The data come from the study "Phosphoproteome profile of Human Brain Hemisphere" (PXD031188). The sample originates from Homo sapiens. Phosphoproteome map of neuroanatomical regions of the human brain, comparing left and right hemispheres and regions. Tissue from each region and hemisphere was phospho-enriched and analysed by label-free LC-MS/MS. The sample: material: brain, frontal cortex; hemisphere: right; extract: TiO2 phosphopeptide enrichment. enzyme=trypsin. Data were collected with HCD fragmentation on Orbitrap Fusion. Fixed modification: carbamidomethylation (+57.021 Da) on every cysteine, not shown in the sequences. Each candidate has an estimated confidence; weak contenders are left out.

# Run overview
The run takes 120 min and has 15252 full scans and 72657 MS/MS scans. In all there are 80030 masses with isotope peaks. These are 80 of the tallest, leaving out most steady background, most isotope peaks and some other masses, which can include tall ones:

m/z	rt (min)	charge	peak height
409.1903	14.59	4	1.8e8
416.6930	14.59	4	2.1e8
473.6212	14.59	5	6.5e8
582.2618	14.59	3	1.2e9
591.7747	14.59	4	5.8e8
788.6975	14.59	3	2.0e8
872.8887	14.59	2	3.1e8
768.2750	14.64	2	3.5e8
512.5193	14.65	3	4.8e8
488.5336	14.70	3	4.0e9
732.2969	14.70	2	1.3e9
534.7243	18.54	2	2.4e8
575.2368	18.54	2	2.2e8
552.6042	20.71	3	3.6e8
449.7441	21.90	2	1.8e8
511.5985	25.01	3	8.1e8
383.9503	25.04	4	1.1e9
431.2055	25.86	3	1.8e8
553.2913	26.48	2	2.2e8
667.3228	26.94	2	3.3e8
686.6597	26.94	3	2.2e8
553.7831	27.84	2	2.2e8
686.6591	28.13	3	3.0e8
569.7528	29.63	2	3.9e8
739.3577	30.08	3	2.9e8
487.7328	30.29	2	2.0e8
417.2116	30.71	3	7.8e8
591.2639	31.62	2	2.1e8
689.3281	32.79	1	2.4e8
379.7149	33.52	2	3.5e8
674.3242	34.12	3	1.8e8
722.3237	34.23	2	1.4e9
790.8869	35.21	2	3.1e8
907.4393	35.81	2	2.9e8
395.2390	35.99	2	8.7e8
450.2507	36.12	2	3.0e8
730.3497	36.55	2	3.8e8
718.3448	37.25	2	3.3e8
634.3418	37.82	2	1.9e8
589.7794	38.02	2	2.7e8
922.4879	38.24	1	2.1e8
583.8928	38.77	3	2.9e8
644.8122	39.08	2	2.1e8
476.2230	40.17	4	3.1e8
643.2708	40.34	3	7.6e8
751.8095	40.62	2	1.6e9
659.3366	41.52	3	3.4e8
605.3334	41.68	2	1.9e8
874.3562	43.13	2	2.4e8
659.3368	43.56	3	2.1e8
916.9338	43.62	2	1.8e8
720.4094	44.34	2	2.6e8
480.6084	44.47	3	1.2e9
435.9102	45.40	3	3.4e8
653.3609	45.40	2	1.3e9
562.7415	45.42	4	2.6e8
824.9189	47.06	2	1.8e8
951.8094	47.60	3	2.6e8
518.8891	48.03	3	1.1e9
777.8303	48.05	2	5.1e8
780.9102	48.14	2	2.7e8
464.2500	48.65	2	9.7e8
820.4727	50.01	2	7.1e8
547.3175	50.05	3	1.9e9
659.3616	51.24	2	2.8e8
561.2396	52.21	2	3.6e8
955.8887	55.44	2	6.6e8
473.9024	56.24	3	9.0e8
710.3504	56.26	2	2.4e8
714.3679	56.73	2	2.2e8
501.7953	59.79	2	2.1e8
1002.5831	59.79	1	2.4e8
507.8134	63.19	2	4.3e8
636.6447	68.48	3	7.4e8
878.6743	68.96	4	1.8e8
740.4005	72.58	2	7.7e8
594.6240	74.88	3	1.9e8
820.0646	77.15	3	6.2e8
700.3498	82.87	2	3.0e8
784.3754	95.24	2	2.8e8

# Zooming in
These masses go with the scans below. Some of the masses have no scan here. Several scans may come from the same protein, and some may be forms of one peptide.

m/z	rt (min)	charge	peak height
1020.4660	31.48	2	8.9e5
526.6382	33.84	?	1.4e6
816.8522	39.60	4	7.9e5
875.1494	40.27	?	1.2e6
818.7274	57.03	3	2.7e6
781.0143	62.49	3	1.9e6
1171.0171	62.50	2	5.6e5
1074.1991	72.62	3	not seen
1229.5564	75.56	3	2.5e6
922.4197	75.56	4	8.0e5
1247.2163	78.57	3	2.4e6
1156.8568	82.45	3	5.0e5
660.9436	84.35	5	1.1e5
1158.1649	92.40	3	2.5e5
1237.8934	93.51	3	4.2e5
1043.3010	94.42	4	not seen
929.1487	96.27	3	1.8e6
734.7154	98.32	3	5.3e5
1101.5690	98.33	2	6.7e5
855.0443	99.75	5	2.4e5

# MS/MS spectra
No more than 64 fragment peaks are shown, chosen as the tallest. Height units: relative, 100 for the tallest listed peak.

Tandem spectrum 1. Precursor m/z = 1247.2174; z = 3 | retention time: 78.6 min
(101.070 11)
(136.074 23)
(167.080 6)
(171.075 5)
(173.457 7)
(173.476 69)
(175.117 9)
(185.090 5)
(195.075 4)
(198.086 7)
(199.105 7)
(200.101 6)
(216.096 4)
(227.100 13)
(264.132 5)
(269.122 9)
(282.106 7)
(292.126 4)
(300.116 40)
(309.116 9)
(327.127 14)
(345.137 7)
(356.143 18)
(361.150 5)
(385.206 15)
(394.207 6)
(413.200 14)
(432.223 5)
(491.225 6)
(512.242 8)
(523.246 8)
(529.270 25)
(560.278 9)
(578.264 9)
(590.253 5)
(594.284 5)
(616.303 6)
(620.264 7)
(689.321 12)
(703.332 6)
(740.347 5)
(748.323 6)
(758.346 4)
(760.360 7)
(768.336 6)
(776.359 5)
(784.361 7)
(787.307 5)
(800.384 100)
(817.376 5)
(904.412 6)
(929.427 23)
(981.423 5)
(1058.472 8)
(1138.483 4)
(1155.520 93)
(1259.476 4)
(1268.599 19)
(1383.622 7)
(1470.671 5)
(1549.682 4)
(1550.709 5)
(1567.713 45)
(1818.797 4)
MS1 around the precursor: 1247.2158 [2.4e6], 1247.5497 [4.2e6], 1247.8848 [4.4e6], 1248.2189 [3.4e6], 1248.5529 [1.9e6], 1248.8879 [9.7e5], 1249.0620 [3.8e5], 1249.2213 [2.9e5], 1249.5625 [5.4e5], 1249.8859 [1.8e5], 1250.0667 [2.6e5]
Best match: ESQPS(ph)PPAQEAGYSTLAQSYPSDLPEEPSSPQER
Confidence in the match: 80%
Fragment assignments:
(101.070 11) = immonium Q
(136.074 23) = immonium Y
(167.080 6) = PS-H2O internal
(171.075 5) = unknown
(173.457 7) = unknown
(173.476 69) = unknown
(175.117 9) = y1
(185.090 5) = PS internal
(195.075 4) = unknown
(198.086 7) = SQ-H2O internal
(199.105 7) = PE-CO internal
(200.101 6) = AQ internal
(216.096 4) = SQ internal
(227.100 13) = PE internal
(264.132 5) = unknown
(269.122 9) = unknown
(282.106 7) = PSD-H2O internal
(292.126 4) = AGY internal
(300.116 40) = PSD internal
(309.116 9) = unknown
(327.127 14) = b3-H2O
(345.137 7) = b3
(356.143 18) = PEE internal
(361.150 5) = unknown
(385.206 15) = unknown
(394.207 6) = PPAQ internal
(413.200 14) = PSDL internal
(432.223 5) = y3
(491.225 6) = unknown
(512.242 8) = y4-NH3
(523.246 8) = PPAQE internal
(529.270 25) = y4
(560.278 9) = unknown
(578.264 9) = y10++
(590.253 5) = unknown
(594.284 5) = PPAQEA internal
(616.303 6) = y5
(620.264 7) = unknown
(689.321 12) = unknown
(703.332 6) = y6
(740.347 5) = unknown
(748.323 6) = unknown
(758.346 4) = unknown
(760.360 7) = unknown
(768.336 6) = unknown
(776.359 5) = b8-H3PO4
(784.361 7) = y14++
(787.307 5) = unknown
(800.384 100) = y7
(817.376 5) = unknown
(904.412 6) = b9-H3PO4
(929.427 23) = y8
(981.423 5) = unknown
(1058.472 8) = y9
(1138.483 4) = y10-NH3
(1155.520 93) = y10
(1259.476 4) = b12
(1268.599 19) = y11
(1383.622 7) = y12
(1470.671 5) = y13
(1549.682 4) = y14-H2O
(1550.709 5) = y14-NH3
(1567.713 45) = y14
(1818.797 4) = unknown

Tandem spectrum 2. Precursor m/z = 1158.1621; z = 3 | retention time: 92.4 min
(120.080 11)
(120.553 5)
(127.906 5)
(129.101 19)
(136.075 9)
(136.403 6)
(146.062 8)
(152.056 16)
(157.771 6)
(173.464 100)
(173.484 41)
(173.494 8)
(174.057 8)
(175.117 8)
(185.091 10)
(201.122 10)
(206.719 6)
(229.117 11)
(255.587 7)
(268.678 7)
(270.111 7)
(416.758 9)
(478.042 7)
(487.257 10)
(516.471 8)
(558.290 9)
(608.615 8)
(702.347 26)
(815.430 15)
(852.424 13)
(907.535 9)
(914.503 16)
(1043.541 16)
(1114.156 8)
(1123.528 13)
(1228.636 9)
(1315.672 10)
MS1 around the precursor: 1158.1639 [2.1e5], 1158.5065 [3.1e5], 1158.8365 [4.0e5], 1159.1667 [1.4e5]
Best match: (ac)-MLDPS(ph)SSEEESDEIVEEESGKEVLGSAPSGAR
Confidence in the match: 35%
Close rivals: (ac)-MLDPSSS(ph)EEESDEIVEEESGKEVLGSAPSGAR, probability 25%; (ac)-MLDPSS(ph)SEEESDEIVEEESGKEVLGSAPSGAR, probability 25%
The peaks do not settle the modification site.
Fragment assignments (top candidate):
(120.080 11) = unknown
(120.553 5) = unknown
(127.906 5) = unknown
(129.101 19) = unknown
(136.075 9) = unknown
(136.403 6) = unknown
(146.062 8) = a1
(152.056 16) = unknown
(157.771 6) = unknown
(173.464 100) = unknown
(173.484 41) = unknown
(173.494 8) = unknown
(174.057 8) = b1
(175.117 8) = y1
(185.091 10) = unknown
(201.122 10) = unknown
(206.719 6) = unknown
(229.117 11) = unknown
(255.587 7) = unknown
(268.678 7) = unknown
(270.111 7) = unknown
(416.758 9) = unknown
(478.042 7) = unknown
(487.257 10) = y5
(516.471 8) = unknown
(558.290 9) = y6
(608.615 8) = unknown
(702.347 26) = y8
(815.430 15) = y9
(852.424 13) = unknown
(907.535 9) = unknown
(914.503 16) = y10
(1043.541 16) = y11
(1114.156 8) = unknown
(1123.528 13) = y22++
(1228.636 9) = y13
(1315.672 10) = y14

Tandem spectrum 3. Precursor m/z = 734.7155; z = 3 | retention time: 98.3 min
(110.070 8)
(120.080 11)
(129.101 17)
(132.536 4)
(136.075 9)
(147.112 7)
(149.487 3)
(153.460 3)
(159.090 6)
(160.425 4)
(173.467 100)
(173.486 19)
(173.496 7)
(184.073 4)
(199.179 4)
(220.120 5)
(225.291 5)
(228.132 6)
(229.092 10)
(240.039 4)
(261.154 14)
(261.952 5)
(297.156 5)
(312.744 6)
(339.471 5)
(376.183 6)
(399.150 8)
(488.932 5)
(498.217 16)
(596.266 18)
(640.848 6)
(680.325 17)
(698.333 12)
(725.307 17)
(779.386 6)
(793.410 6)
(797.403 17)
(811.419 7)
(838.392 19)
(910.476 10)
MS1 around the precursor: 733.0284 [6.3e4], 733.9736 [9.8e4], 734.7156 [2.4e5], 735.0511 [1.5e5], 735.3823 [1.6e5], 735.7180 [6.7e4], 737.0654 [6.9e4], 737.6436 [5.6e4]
Best match: VPEGDVTVILNNLLEGYDNK
Confidence in the match: 99%
Fragment assignments:
(110.070 8) = unknown
(120.080 11) = unknown
(129.101 17) = y1-H2O
(132.536 4) = unknown
(136.075 9) = immonium Y
(147.112 7) = y1
(149.487 3) = unknown
(153.460 3) = unknown
(159.090 6) = unknown
(160.425 4) = unknown
(173.467 100) = unknown
(173.486 19) = unknown
(173.496 7) = unknown
(184.073 4) = unknown
(199.179 4) = unknown
(220.120 5) = unknown
(225.291 5) = unknown
(228.132 6) = unknown
(229.092 10) = unknown
(240.039 4) = unknown
(261.154 14) = y2
(261.952 5) = unknown
(297.156 5) = unknown
(312.744 6) = unknown
(339.471 5) = unknown
(376.183 6) = y3
(399.150 8) = PEGD internal
(488.932 5) = unknown
(498.217 16) = b5
(596.266 18) = y5
(640.848 6) = unknown
(680.325 17) = b7-H2O
(698.333 12) = b7
(725.307 17) = y6
(779.386 6) = b8-H2O
(793.410 6) = unknown
(797.403 17) = b8
(811.419 7) = unknown
(838.392 19) = y7
(910.476 10) = b9

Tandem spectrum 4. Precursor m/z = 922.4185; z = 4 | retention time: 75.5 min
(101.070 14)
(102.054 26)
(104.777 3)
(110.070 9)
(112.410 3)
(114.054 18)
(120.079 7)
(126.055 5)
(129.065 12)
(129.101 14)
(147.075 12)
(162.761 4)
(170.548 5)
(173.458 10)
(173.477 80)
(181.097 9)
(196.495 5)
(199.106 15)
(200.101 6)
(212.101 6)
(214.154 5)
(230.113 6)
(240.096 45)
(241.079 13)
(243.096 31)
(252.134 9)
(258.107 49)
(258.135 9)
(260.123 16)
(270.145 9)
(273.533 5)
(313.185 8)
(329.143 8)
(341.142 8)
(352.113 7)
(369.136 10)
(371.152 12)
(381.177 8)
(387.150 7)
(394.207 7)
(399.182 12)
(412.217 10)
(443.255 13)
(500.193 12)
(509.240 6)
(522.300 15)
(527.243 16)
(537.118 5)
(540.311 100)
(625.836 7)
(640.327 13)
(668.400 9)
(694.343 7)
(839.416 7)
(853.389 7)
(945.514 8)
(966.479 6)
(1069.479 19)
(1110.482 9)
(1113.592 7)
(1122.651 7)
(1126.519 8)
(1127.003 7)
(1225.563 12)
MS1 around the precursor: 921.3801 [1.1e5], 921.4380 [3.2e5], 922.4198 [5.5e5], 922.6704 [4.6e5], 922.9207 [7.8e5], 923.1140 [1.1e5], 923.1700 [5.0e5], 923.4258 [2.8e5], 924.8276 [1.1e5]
Best match: (ac)-AEQEPTAEQLAQIAAENEEDEHS(ph)VNYKPPAQK
Confidence in the match: 90%
Fragment assignments:
(101.070 14) = immonium Q
(102.054 26) = immonium E
(104.777 3) = unknown
(110.070 9) = immonium H
(112.410 3) = unknown
(114.054 18) = b1
(120.079 7) = unknown
(126.055 5) = unknown
(129.065 12) = unknown
(129.101 14) = y1-H2O
(147.075 12) = unknown
(162.761 4) = unknown
(170.548 5) = unknown
(173.458 10) = unknown
(173.477 80) = unknown
(181.097 9) = unknown
(196.495 5) = unknown
(199.106 15) = unknown
(200.101 6) = unknown
(212.101 6) = unknown
(214.154 5) = unknown
(230.113 6) = unknown
(240.096 45) = unknown
(241.079 13) = unknown
(243.096 31) = b2
(252.134 9) = PTA-H2O internal
(258.107 49) = unknown
(258.135 9) = unknown
(260.123 16) = unknown
(270.145 9) = PTA internal
(273.533 5) = unknown
(313.185 8) = QLA internal
(329.143 8) = AEQ internal
(341.142 8) = unknown
(352.113 7) = unknown
(369.136 10) = EQE-H2O internal
(371.152 12) = b3
(381.177 8) = unknown
(387.150 7) = EQE internal
(394.207 7) = PPAQ internal
(399.182 12) = EPTA internal
(412.217 10) = unknown
(443.255 13) = y4
(500.193 12) = b4
(509.240 6) = unknown
(522.300 15) = unknown
(527.243 16) = PTAEQ internal
(537.118 5) = unknown
(540.311 100) = y5
(625.836 7) = y11-H3PO4++
(640.327 13) = PTAEQL internal
(668.400 9) = y6
(694.343 7) = unknown
(839.416 7) = unknown
(853.389 7) = unknown
(945.514 8) = y8
(966.479 6) = unknown
(1069.479 19) = y19-H3PO4++
(1110.482 9) = unknown
(1113.592 7) = y10-H3PO4
(1122.651 7) = unknown
(1126.519 8) = unknown
(1127.003 7) = unknown
(1225.563 12) = y22-H3PO4++

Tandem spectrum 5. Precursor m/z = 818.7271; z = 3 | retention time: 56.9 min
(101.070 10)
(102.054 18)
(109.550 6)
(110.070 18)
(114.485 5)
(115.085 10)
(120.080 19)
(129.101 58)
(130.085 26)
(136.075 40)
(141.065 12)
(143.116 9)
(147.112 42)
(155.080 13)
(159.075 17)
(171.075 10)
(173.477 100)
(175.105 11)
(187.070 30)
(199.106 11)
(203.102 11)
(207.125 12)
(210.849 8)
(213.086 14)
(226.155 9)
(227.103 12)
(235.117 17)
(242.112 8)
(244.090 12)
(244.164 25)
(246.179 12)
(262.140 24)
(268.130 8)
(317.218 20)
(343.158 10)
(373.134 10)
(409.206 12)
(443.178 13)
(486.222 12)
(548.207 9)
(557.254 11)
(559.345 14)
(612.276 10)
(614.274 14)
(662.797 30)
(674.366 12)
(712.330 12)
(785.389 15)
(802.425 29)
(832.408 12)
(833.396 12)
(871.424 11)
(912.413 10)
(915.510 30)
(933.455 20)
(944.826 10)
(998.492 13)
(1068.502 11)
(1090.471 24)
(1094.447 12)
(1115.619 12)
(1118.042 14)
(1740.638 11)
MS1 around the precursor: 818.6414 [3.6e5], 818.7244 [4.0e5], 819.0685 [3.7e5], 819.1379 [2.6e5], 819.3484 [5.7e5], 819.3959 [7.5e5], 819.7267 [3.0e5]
Best match: ADEGKKETS(ph)PESSLIQDEIAVK
Confidence in the match: 65%
Close rivals: ADEGKKETSPES(ph)SLIQDEIAVK, probability 15%; ADEGKKET(ph)SPESSLIQDEIAVK, probability 5%
The peaks do not settle the modification site.
Fragment assignments (top candidate):
(101.070 10) = immonium Q
(102.054 18) = immonium E
(109.550 6) = unknown
(110.070 18) = unknown
(114.485 5) = unknown
(115.085 10) = unknown
(120.080 19) = unknown
(129.101 58) = y1-H2O
(130.085 26) = y1-NH3
(136.075 40) = unknown
(141.065 12) = unknown
(143.116 9) = unknown
(147.112 42) = y1
(155.080 13) = unknown
(159.075 17) = a2
(171.075 10) = unknown
(173.477 100) = unknown
(175.105 11) = unknown
(187.070 30) = b2
(199.106 11) = unknown
(203.102 11) = unknown
(207.125 12) = unknown
(210.849 8) = unknown
(213.086 14) = unknown
(226.155 9) = unknown
(227.103 12) = unknown
(235.117 17) = unknown
(242.112 8) = b5-H2O++
(244.090 12) = unknown
(244.164 25) = unknown
(246.179 12) = y2
(262.140 24) = unknown
(268.130 8) = unknown
(317.218 20) = y3
(343.158 10) = unknown
(373.134 10) = b4
(409.206 12) = unknown
(443.178 13) = unknown
(486.222 12) = unknown
(548.207 9) = unknown
(557.254 11) = unknown
(559.345 14) = y5
(612.276 10) = unknown
(614.274 14) = unknown
(662.797 30) = unknown
(674.366 12) = y6
(712.330 12) = unknown
(785.389 15) = y7-NH3
(802.425 29) = y7
(832.408 12) = unknown
(833.396 12) = unknown
(871.424 11) = unknown
(912.413 10) = unknown
(915.510 30) = y8
(933.455 20) = unknown
(944.826 10) = unknown
(998.492 13) = unknown
(1068.502 11) = unknown
(1090.471 24) = unknown
(1094.447 12) = unknown
(1115.619 12) = y10
(1118.042 14) = unknown
(1740.638 11) = unknown

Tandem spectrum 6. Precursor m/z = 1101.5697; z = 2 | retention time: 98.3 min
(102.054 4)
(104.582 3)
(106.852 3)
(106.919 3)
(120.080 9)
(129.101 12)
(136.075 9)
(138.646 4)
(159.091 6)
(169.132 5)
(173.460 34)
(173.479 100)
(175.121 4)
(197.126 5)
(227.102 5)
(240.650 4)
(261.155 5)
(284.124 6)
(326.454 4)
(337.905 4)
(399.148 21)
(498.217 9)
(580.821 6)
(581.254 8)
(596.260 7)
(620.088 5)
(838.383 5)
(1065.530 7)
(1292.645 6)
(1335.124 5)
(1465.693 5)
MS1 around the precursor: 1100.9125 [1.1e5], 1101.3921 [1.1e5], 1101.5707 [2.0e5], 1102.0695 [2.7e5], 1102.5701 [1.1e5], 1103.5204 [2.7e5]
The same neutral mass as scan 3, at another charge and at about the same time. Shared peaks include that scan's b5, y2, y5 and y7.
Best match: VPEGDVTVILNNLLEGYDNK
Confidence in the match: 90%
Fragment assignments:
(102.054 4) = immonium E
(104.582 3) = unknown
(106.852 3) = unknown
(106.919 3) = unknown
(120.080 9) = unknown
(129.101 12) = y1-H2O
(136.075 9) = immonium Y
(138.646 4) = unknown
(159.091 6) = unknown
(169.132 5) = a2
(173.460 34) = unknown
(173.479 100) = unknown
(175.121 4) = unknown
(197.126 5) = b2
(227.102 5) = unknown
(240.650 4) = unknown
(261.155 5) = y2
(284.124 6) = unknown
(326.454 4) = unknown
(337.905 4) = unknown
(399.148 21) = unknown
(498.217 9) = b5
(580.821 6) = unknown
(581.254 8) = unknown
(596.260 7) = y5
(620.088 5) = unknown
(838.383 5) = y7
(1065.530 7) = y9
(1292.645 6) = y11
(1335.124 5) = unknown
(1465.693 5) = unknown

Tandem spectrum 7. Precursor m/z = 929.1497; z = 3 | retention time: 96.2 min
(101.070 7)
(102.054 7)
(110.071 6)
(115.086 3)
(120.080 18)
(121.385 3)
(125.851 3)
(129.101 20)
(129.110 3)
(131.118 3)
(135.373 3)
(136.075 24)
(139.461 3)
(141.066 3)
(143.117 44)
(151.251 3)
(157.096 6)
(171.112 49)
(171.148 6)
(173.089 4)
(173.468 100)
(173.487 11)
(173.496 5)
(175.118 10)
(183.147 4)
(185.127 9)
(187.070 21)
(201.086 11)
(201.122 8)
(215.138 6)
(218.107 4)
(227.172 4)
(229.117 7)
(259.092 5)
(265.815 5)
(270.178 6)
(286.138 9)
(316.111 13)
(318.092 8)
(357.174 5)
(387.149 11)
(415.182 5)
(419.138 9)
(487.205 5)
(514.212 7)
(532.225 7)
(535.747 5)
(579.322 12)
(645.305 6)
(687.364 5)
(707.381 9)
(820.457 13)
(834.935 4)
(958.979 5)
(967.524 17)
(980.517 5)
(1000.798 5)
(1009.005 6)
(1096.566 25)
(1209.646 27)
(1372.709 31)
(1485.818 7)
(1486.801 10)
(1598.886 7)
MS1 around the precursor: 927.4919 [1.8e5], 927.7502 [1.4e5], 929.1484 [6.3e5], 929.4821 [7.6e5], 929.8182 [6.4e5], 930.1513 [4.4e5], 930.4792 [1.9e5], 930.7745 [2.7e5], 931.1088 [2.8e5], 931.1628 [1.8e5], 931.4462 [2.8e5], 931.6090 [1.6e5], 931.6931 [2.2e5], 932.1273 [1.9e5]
Best match: AVVGEEALTSDDLLYLEFLQKFER
Confidence in the match: 99%
Fragment assignments:
(101.070 7) = immonium Q
(102.054 7) = immonium E
(110.071 6) = unknown
(115.086 3) = unknown
(120.080 18) = immonium F
(121.385 3) = unknown
(125.851 3) = unknown
(129.101 20) = VG-CO internal
(129.110 3) = unknown
(131.118 3) = unknown
(135.373 3) = unknown
(136.075 24) = immonium Y
(139.461 3) = unknown
(141.066 3) = unknown
(143.117 44) = a2
(151.251 3) = unknown
(157.096 6) = VG internal
(171.112 49) = b2
(171.148 6) = unknown
(173.089 4) = EA-CO internal
(173.468 100) = unknown
(173.487 11) = unknown
(173.496 5) = unknown
(175.118 10) = y1
(183.147 4) = unknown
(185.127 9) = AL internal
(187.070 21) = GE internal
(201.086 11) = EA internal
(201.122 8) = DL-CO internal
(215.138 6) = LT internal
(218.107 4) = unknown
(227.172 4) = LL internal
(229.117 7) = DL internal
(259.092 5) = EE internal
(265.815 5) = unknown
(270.178 6) = b3
(286.138 9) = VGE internal
(316.111 13) = GEE internal
(318.092 8) = SDD internal
(357.174 5) = unknown
(387.149 11) = GEEA internal
(415.182 5) = unknown
(419.138 9) = TSDD internal
(487.205 5) = unknown
(514.212 7) = unknown
(532.225 7) = unknown
(535.747 5) = unknown
(579.322 12) = y4
(645.305 6) = unknown
(687.364 5) = unknown
(707.381 9) = y5
(820.457 13) = y6
(834.935 4) = unknown
(958.979 5) = unknown
(967.524 17) = y7
(980.517 5) = unknown
(1000.798 5) = unknown
(1009.005 6) = y16++
(1096.566 25) = y8
(1209.646 27) = y9
(1372.709 31) = y10
(1485.818 7) = y11
(1486.801 10) = unknown
(1598.886 7) = y12

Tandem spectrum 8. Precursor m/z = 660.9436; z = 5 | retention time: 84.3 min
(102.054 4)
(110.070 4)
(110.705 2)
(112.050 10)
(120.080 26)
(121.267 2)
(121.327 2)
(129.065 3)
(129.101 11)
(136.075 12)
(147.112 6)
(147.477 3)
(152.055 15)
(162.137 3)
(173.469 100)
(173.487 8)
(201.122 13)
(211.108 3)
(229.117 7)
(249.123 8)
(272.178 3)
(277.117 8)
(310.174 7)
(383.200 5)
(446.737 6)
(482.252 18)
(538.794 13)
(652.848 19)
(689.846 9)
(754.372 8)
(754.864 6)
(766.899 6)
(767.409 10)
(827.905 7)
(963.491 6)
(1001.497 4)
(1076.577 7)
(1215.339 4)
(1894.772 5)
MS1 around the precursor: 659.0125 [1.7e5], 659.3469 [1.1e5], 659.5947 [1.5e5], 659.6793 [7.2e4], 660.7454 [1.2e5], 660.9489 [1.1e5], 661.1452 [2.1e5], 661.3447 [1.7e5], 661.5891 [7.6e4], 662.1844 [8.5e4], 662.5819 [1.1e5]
Best match: TSDHRPVVALIDIDIFEVEAEERQNIYK with an M+1 precursor
Confidence in the match: 90%
Fragment assignments:
(102.054 4) = immonium E
(110.070 4) = immonium H
(110.705 2) = unknown
(112.050 10) = unknown
(120.080 26) = immonium F
(121.267 2) = unknown
(121.327 2) = unknown
(129.065 3) = unknown
(129.101 11) = y1-H2O
(136.075 12) = immonium Y
(147.112 6) = y1
(147.477 3) = unknown
(152.055 15) = unknown
(162.137 3) = unknown
(173.469 100) = unknown
(173.487 8) = unknown
(201.122 13) = unknown
(211.108 3) = unknown
(229.117 7) = unknown
(249.123 8) = unknown
(272.178 3) = unknown
(277.117 8) = unknown
(310.174 7) = y2
(383.200 5) = unknown
(446.737 6) = b8++
(482.252 18) = b9++
(538.794 13) = b10++
(652.848 19) = b12++
(689.846 9) = y11++
(754.372 8) = y12++
(754.864 6) = unknown
(766.899 6) = b14++
(767.409 10) = unknown
(827.905 7) = y13++
(963.491 6) = b9
(1001.497 4) = unknown
(1076.577 7) = b10
(1215.339 4) = unknown
(1894.772 5) = unknown

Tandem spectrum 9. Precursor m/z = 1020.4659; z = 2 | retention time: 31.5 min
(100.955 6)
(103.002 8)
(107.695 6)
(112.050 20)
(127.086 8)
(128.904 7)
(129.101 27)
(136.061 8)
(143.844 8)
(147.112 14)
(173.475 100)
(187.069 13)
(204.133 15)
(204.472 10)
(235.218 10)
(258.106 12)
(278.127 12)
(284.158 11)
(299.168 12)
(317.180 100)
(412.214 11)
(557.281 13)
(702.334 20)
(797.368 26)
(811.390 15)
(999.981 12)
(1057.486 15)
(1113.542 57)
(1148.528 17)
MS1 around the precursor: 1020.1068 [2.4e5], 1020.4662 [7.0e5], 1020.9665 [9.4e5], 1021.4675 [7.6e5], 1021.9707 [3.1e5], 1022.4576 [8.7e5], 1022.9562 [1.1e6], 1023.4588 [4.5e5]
Best match: no confident match

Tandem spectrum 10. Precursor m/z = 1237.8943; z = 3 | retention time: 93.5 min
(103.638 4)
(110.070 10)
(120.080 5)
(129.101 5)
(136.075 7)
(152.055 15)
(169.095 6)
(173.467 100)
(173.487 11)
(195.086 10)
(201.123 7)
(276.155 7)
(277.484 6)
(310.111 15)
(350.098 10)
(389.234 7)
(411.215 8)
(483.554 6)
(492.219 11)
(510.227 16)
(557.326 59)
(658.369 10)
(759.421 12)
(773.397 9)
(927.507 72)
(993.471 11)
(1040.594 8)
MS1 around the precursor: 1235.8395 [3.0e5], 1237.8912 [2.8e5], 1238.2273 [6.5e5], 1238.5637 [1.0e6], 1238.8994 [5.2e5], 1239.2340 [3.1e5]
Best match: GHDLSPLASDILTNTS(ph)GSMDEGDDYLPATTPALEK
Confidence in the match: 25%
Close rivals: GHDLSPLASDILTNTSGS(ph)MDEGDDYLPATTPALEK, probability 20%; GHDLSPLAS(ph)DILTNTSGSMDEGDDYLPATTPALEK, probability 15%; GHDLSPLASDILT(ph)NTSGSMDEGDDYLPATTPALEK, probability 10%
The peaks do not settle the modification site.
Fragment assignments (top candidate):
(103.638 4) = unknown
(110.070 10) = immonium H
(120.080 5) = unknown
(129.101 5) = y1-H2O
(136.075 7) = immonium Y
(152.055 15) = unknown
(169.095 6) = PA internal
(173.467 100) = unknown
(173.487 11) = unknown
(195.086 10) = b2
(201.123 7) = LS internal
(276.155 7) = y2
(277.484 6) = unknown
(310.111 15) = b3
(350.098 10) = unknown
(389.234 7) = y3
(411.215 8) = unknown
(483.554 6) = unknown
(492.219 11) = b5-H2O
(510.227 16) = b5
(557.326 59) = y5
(658.369 10) = y6
(759.421 12) = y7
(773.397 9) = b8-H2O
(927.507 72) = y9
(993.471 11) = b10
(1040.594 8) = y10

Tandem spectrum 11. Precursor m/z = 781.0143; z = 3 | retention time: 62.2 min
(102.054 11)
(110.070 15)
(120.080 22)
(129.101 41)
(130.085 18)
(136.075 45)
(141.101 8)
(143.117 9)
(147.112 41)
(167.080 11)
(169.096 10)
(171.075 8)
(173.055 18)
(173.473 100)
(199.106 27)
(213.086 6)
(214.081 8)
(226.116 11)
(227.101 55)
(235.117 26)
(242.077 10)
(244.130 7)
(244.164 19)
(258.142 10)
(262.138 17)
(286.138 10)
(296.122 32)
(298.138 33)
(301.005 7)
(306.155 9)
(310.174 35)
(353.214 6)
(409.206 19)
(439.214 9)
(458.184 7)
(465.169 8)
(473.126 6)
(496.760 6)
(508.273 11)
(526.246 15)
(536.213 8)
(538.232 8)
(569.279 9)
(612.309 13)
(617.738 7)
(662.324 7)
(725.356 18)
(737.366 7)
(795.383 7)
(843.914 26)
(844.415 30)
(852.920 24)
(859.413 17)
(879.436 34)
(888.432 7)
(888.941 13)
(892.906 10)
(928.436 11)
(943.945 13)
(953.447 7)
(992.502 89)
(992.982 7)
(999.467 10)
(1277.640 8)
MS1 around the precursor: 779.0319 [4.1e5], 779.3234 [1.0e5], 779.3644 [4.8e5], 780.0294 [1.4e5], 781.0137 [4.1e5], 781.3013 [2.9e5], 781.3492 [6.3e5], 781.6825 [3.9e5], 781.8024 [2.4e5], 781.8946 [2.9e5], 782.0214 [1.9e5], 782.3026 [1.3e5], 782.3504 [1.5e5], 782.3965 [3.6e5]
Best match: DGSPEAPAS(ph)PEREEVALSEYK
Confidence in the match: 99%
Fragment assignments:
(102.054 11) = immonium E
(110.070 15) = unknown
(120.080 22) = unknown
(129.101 41) = y1-H2O
(130.085 18) = y1-NH3
(136.075 45) = immonium Y
(141.101 8) = unknown
(143.117 9) = unknown
(147.112 41) = y1
(167.080 11) = unknown
(169.096 10) = unknown
(171.075 8) = unknown
(173.055 18) = b2
(173.473 100) = unknown
(199.106 27) = unknown
(213.086 6) = unknown
(214.081 8) = unknown
(226.116 11) = unknown
(227.101 55) = unknown
(235.117 26) = unknown
(242.077 10) = b3-H2O
(244.130 7) = unknown
(244.164 19) = unknown
(258.142 10) = unknown
(262.138 17) = unknown
(286.138 10) = unknown
(296.122 32) = unknown
(298.138 33) = PEA internal
(301.005 7) = unknown
(306.155 9) = unknown
(310.174 35) = y2
(353.214 6) = unknown
(409.206 19) = unknown
(439.214 9) = y3
(458.184 7) = unknown
(465.169 8) = unknown
(473.126 6) = unknown
(496.760 6) = unknown
(508.273 11) = unknown
(526.246 15) = y4
(536.213 8) = unknown
(538.232 8) = unknown
(569.279 9) = unknown
(612.309 13) = y10++
(617.738 7) = unknown
(662.324 7) = unknown
(725.356 18) = y12++
(737.366 7) = unknown
(795.383 7) = y14-H3PO4++
(843.914 26) = y15-H3PO4++
(844.415 30) = y15-H3PO4++ isotope
(852.920 24) = unknown
(859.413 17) = b17-H3PO4++
(879.436 34) = y16-H3PO4++
(888.432 7) = unknown
(888.941 13) = unknown
(892.906 10) = y15++
(928.436 11) = y16++
(943.945 13) = y17-H3PO4++
(953.447 7) = unknown
(992.502 89) = unknown
(992.982 7) = unknown
(999.467 10) = unknown
(1277.640 8) = unknown

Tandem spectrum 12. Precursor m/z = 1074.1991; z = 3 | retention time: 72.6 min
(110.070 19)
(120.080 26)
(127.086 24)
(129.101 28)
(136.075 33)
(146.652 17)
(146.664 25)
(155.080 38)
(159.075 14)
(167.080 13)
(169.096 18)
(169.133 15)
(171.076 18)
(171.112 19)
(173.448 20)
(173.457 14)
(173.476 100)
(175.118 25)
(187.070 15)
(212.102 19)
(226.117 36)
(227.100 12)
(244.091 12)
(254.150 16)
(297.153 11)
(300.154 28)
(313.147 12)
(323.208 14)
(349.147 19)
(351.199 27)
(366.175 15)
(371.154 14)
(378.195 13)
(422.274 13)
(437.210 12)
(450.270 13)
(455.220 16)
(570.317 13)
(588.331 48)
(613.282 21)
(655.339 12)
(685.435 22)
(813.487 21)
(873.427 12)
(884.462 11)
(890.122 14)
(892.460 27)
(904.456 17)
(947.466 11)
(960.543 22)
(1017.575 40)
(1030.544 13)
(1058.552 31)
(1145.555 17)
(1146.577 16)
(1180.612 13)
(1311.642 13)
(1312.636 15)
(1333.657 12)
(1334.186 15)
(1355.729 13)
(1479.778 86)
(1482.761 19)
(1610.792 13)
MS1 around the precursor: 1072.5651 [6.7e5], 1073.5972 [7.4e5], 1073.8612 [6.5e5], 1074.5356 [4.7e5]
Best match: ASAGPAPGPVVTAEGLHPSLPS(ph)PTGNSTPLGSSK with an M+2 precursor
Confidence in the match: 50%
Close rivals: ASAGPAPGPVVTAEGLHPS(ph)LPSPTGNSTPLGSSK with an M+2 precursor, probability 5%
The peaks do not settle the modification site.
Fragment assignments (top candidate):
(110.070 19) = immonium H
(120.080 26) = unknown
(127.086 24) = unknown
(129.101 28) = y1-H2O
(136.075 33) = unknown
(146.652 17) = unknown
(146.664 25) = unknown
(155.080 38) = unknown
(159.075 14) = b2
(167.080 13) = unknown
(169.096 18) = unknown
(169.133 15) = unknown
(171.076 18) = unknown
(171.112 19) = unknown
(173.448 20) = unknown
(173.457 14) = unknown
(173.476 100) = unknown
(175.118 25) = unknown
(187.070 15) = unknown
(212.102 19) = b3-H2O
(226.117 36) = unknown
(227.100 12) = unknown
(244.091 12) = unknown
(254.150 16) = unknown
(297.153 11) = unknown
(300.154 28) = unknown
(313.147 12) = unknown
(323.208 14) = unknown
(349.147 19) = unknown
(351.199 27) = unknown
(366.175 15) = b5-H2O
(371.154 14) = unknown
(378.195 13) = y4
(422.274 13) = unknown
(437.210 12) = b6-H2O
(450.270 13) = unknown
(455.220 16) = b6
(570.317 13) = y6-H2O
(588.331 48) = y6
(613.282 21) = unknown
(655.339 12) = unknown
(685.435 22) = unknown
(813.487 21) = unknown
(873.427 12) = y9-NH3
(884.462 11) = unknown
(890.122 14) = unknown
(892.460 27) = unknown
(904.456 17) = unknown
(947.466 11) = y10
(960.543 22) = unknown
(1017.575 40) = unknown
(1030.544 13) = unknown
(1058.552 31) = b13-H2O
(1145.555 17) = unknown
(1146.577 16) = unknown
(1180.612 13) = unknown
(1311.642 13) = y14-H3PO4
(1312.636 15) = y14-H3PO4 isotope
(1333.657 12) = unknown
(1334.186 15) = unknown
(1355.729 13) = unknown
(1479.778 86) = unknown
(1482.761 19) = unknown
(1610.792 13) = unknown

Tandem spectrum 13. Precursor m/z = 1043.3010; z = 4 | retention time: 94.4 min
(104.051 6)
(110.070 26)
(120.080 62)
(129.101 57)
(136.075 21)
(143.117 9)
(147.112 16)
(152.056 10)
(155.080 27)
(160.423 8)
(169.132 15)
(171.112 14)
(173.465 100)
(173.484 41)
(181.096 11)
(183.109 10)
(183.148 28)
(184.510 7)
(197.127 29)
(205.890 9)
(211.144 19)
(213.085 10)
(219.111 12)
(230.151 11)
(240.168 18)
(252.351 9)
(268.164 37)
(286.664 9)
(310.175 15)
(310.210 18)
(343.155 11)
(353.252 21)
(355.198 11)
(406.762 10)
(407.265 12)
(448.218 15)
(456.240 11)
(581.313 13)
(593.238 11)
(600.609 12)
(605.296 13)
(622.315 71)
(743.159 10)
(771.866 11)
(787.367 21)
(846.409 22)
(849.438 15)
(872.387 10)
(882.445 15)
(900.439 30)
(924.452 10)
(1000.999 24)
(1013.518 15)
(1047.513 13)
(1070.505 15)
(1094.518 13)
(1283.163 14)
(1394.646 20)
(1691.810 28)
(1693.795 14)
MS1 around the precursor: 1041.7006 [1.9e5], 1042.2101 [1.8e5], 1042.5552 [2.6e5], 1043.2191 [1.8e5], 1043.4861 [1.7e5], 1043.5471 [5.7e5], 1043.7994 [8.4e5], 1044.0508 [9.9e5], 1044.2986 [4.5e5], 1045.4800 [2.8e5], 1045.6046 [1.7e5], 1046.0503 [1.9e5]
Best match: LPGISETAMIFAGVDVTKEPIPVLPTVHYNMGGIPTNYK
Confidence in the match: 90%
Fragment assignments:
(104.051 6) = immonium M
(110.070 26) = immonium H
(120.080 62) = immonium F
(129.101 57) = y1-H2O
(136.075 21) = immonium Y
(143.117 9) = GI-CO internal
(147.112 16) = y1
(152.056 10) = unknown
(155.080 27) = PG internal
(160.423 8) = unknown
(169.132 15) = PV-CO internal
(171.112 14) = GI internal
(173.465 100) = unknown
(173.484 41) = unknown
(181.096 11) = unknown
(183.109 10) = unknown
(183.148 28) = a2
(184.510 7) = unknown
(197.127 29) = PV internal
(205.890 9) = unknown
(211.144 19) = b2
(213.085 10) = unknown
(219.111 12) = FA internal
(230.151 11) = TK internal
(240.168 18) = a3
(252.351 9) = unknown
(268.164 37) = b3
(286.664 9) = unknown
(310.175 15) = y2
(310.210 18) = IPV internal
(343.155 11) = unknown
(353.252 21) = unknown
(355.198 11) = KEP internal
(406.762 10) = unknown
(407.265 12) = PIPV internal
(448.218 15) = unknown
(456.240 11) = TKEP internal
(581.313 13) = unknown
(593.238 11) = unknown
(600.609 12) = unknown
(605.296 13) = y5-NH3
(622.315 71) = y5
(743.159 10) = unknown
(771.866 11) = unknown
(787.367 21) = unknown
(846.409 22) = y15++
(849.438 15) = y8
(872.387 10) = unknown
(882.445 15) = unknown
(900.439 30) = b9
(924.452 10) = unknown
(1000.999 24) = y18++
(1013.518 15) = b10
(1047.513 13) = unknown
(1070.505 15) = unknown
(1094.518 13) = y10
(1283.163 14) = unknown
(1394.646 20) = y12
(1691.810 28) = y15
(1693.795 14) = unknown

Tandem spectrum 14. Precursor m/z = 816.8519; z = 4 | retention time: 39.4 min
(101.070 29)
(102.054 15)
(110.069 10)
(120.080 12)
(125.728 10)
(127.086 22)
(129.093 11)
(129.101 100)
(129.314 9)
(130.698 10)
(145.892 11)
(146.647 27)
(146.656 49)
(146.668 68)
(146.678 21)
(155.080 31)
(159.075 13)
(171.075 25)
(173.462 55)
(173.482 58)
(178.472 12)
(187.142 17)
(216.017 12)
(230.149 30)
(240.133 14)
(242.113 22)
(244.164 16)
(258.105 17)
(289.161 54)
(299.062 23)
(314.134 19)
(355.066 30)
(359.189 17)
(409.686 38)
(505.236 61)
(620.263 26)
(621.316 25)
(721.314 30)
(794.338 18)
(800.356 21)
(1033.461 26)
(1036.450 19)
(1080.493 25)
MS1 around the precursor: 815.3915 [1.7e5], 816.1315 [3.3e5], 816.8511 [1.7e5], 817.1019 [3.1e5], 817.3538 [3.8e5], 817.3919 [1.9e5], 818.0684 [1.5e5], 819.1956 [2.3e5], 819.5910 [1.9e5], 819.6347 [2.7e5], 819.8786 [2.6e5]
Best match: TKEYVS(ph)NDAAQSDDEEKLQSQPTDTDGGR
Confidence in the match: 45%
Close rivals: TKEYVSNDAAQS(ph)DDEEKLQSQPTDTDGGR, probability 35%
The peaks do not settle the modification site.
Fragment assignments (top candidate):
(101.070 29) = immonium Q
(102.054 15) = immonium E
(110.069 10) = unknown
(120.080 12) = unknown
(125.728 10) = unknown
(127.086 22) = unknown
(129.093 11) = unknown
(129.101 100) = unknown
(129.314 9) = unknown
(130.698 10) = unknown
(145.892 11) = unknown
(146.647 27) = unknown
(146.656 49) = unknown
(146.668 68) = unknown
(146.678 21) = unknown
(155.080 31) = unknown
(159.075 13) = unknown
(171.075 25) = unknown
(173.462 55) = unknown
(173.482 58) = unknown
(178.472 12) = unknown
(187.142 17) = unknown
(216.017 12) = unknown
(230.149 30) = b2
(240.133 14) = unknown
(242.113 22) = unknown
(244.164 16) = unknown
(258.105 17) = unknown
(289.161 54) = y3
(299.062 23) = unknown
(314.134 19) = PTD internal
(355.066 30) = unknown
(359.189 17) = b3
(409.686 38) = y8++
(505.236 61) = y5
(620.263 26) = y6
(621.316 25) = b5
(721.314 30) = y7
(794.338 18) = unknown
(800.356 21) = y8-H2O
(1033.461 26) = y10
(1036.450 19) = unknown
(1080.493 25) = unknown

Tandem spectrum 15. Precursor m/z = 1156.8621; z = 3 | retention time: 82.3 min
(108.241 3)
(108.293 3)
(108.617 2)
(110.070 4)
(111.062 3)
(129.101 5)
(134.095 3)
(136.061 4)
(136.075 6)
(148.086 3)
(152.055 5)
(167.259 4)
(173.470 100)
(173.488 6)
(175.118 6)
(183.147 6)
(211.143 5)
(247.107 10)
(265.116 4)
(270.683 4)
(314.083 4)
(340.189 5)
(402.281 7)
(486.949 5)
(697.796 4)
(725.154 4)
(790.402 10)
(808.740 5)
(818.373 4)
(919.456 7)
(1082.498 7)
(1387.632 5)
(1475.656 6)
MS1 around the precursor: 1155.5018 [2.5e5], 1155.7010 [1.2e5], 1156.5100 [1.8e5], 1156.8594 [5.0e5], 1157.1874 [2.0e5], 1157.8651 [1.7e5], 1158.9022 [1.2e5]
Best match: YTVPLPS(ph)PVQDSENLSGESGTFYEGTDDKVR with an M+1 precursor
Confidence in the match: 25%
Close rivals: YTVPLPSPVQDSENLSGES(ph)GTFYEGTDDKVR with an M+1 precursor, probability 10%; YTVPLPSPVQDSENLS(ph)GESGTFYEGTDDKVR with an M+1 precursor, probability 10%; YTVPLPSPVQDS(ph)ENLSGESGTFYEGTDDKVR with an M+1 precursor, probability 5%
The peaks do not settle the modification site.
Fragment assignments (top candidate):
(108.241 3) = unknown
(108.293 3) = unknown
(108.617 2) = unknown
(110.070 4) = unknown
(111.062 3) = unknown
(129.101 5) = unknown
(134.095 3) = unknown
(136.061 4) = unknown
(136.075 6) = immonium Y
(148.086 3) = unknown
(152.055 5) = unknown
(167.259 4) = unknown
(173.470 100) = unknown
(173.488 6) = unknown
(175.118 6) = y1
(183.147 6) = unknown
(211.143 5) = unknown
(247.107 10) = b2-H2O
(265.116 4) = b2
(270.683 4) = unknown
(314.083 4) = unknown
(340.189 5) = unknown
(402.281 7) = y3
(486.949 5) = unknown
(697.796 4) = unknown
(725.154 4) = unknown
(790.402 10) = y7
(808.740 5) = unknown
(818.373 4) = unknown
(919.456 7) = y8
(1082.498 7) = y9
(1387.632 5) = y12
(1475.656 6) = b13-H2O

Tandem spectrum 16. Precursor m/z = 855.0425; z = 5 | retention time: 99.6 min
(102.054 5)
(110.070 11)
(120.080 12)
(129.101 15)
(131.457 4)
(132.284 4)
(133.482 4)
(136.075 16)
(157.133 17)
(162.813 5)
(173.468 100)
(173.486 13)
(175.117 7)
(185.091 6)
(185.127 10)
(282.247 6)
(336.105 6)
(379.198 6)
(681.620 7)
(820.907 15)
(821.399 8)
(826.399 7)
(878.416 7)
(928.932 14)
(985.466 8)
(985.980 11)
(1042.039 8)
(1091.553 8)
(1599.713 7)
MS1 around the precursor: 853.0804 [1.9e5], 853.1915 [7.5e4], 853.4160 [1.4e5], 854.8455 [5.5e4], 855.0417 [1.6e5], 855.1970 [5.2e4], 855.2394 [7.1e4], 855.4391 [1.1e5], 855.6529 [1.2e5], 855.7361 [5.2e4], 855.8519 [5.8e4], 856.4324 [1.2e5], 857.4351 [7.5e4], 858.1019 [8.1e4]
Best match: LALTTAEFLAYQCEKHVLVILTDMSSYAEALREVSAAR with an M+1 precursor
Confidence in the match: 50%
Close rivals: LALTTAEFLAYQ(deam)CEKHVLVILTDMSSYAEALREVSAAR, probability 5%
A deamidated peptide is hard to tell from a heavier isotope of the unmodified one.
Fragment assignments (top candidate):
(102.054 5) = immonium E
(110.070 11) = immonium H
(120.080 12) = immonium F
(129.101 15) = unknown
(131.457 4) = unknown
(132.284 4) = unknown
(133.482 4) = unknown
(136.075 16) = immonium Y
(157.133 17) = a2
(162.813 5) = unknown
(173.468 100) = unknown
(173.486 13) = unknown
(175.117 7) = y1
(185.091 6) = unknown
(185.127 10) = b2
(282.247 6) = unknown
(336.105 6) = unknown
(379.198 6) = unknown
(681.620 7) = unknown
(820.907 15) = y15++
(821.399 8) = unknown
(826.399 7) = unknown
(878.416 7) = y16++
(928.932 14) = y17++
(985.466 8) = y18++
(985.980 11) = unknown
(1042.039 8) = y19++
(1091.553 8) = y20++
(1599.713 7) = unknown

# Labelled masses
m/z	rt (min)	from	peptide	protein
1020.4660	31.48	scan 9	not assigned	-
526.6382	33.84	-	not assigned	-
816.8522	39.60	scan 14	TKEYVS(ph)NDAAQSDDEEKLQSQPTDTDGGR (site uncertain)	WDR44
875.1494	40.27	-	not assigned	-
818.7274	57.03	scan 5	ADEGKKETS(ph)PESSLIQDEIAVK (site uncertain)	MAP2
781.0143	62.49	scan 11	DGSPEAPAS(ph)PEREEVALSEYK	MAP2
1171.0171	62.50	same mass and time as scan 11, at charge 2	DGSPEAPAS(ph)PEREEVALSEYK	MAP2
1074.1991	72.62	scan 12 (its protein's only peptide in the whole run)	ASAGPAPGPVVTAEGLHPSLPS(ph)PTGNSTPLGSSK with an M+2 precursor (uncertain)	TBC1D10B, if the peptide is right (rests on one peptide)
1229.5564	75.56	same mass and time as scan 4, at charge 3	(ac)-AEQEPTAEQLAQIAAENEEDEHS(ph)VNYKPPAQK	ARHGDIA
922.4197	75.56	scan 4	(ac)-AEQEPTAEQLAQIAAENEEDEHS(ph)VNYKPPAQK	ARHGDIA
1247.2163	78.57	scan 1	ESQPS(ph)PPAQEAGYSTLAQSYPSDLPEEPSSPQER (uncertain)	MAP2, if the peptide is right
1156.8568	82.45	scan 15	YTVPLPS(ph)PVQDSENLSGESGTFYEGTDDKVR with an M+1 precursor (only a guess)	MAP2, if the peptide is right
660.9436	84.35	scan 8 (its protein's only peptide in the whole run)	TSDHRPVVALIDIDIFEVEAEERQNIYK with an M+1 precursor	SYNJ1 (rests on one peptide)
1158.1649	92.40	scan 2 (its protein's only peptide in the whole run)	(ac)-MLDPS(ph)SSEEESDEIVEEESGKEVLGSAPSGAR (site uncertain)	CADPS (rests on one peptide)
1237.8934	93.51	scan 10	GHDLSPLASDILTNTS(ph)GSMDEGDDYLPATTPALEK (only a guess)	MAP2, if the peptide is right
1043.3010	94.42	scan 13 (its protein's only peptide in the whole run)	LPGISETAMIFAGVDVTKEPIPVLPTVHYNMGGIPTNYK	SDHA (rests on one peptide)
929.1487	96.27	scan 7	AVVGEEALTSDDLLYLEFLQKFER	ATP6V1B2
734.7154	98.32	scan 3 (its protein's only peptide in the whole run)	VPEGDVTVILNNLLEGYDNK	GABRG2 (rests on one peptide)
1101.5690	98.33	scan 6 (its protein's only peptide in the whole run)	VPEGDVTVILNNLLEGYDNK	GABRG2 (rests on one peptide)
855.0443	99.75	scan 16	LALTTAEFLAYQCEKHVLVILTDMSSYAEALREVSAAR with an M+1 precursor (uncertain)	ATP6V1B2 (or a close relative), if the peptide is right

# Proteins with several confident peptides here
- Scans 5 and 11: 2 peptides of Microtubule-associated protein 2 (MAP2, P11137). These scans cover residues 1147-1168 and 1345-1365 of its 1827 residues. Scans 1, 10 and 15 may belong here too.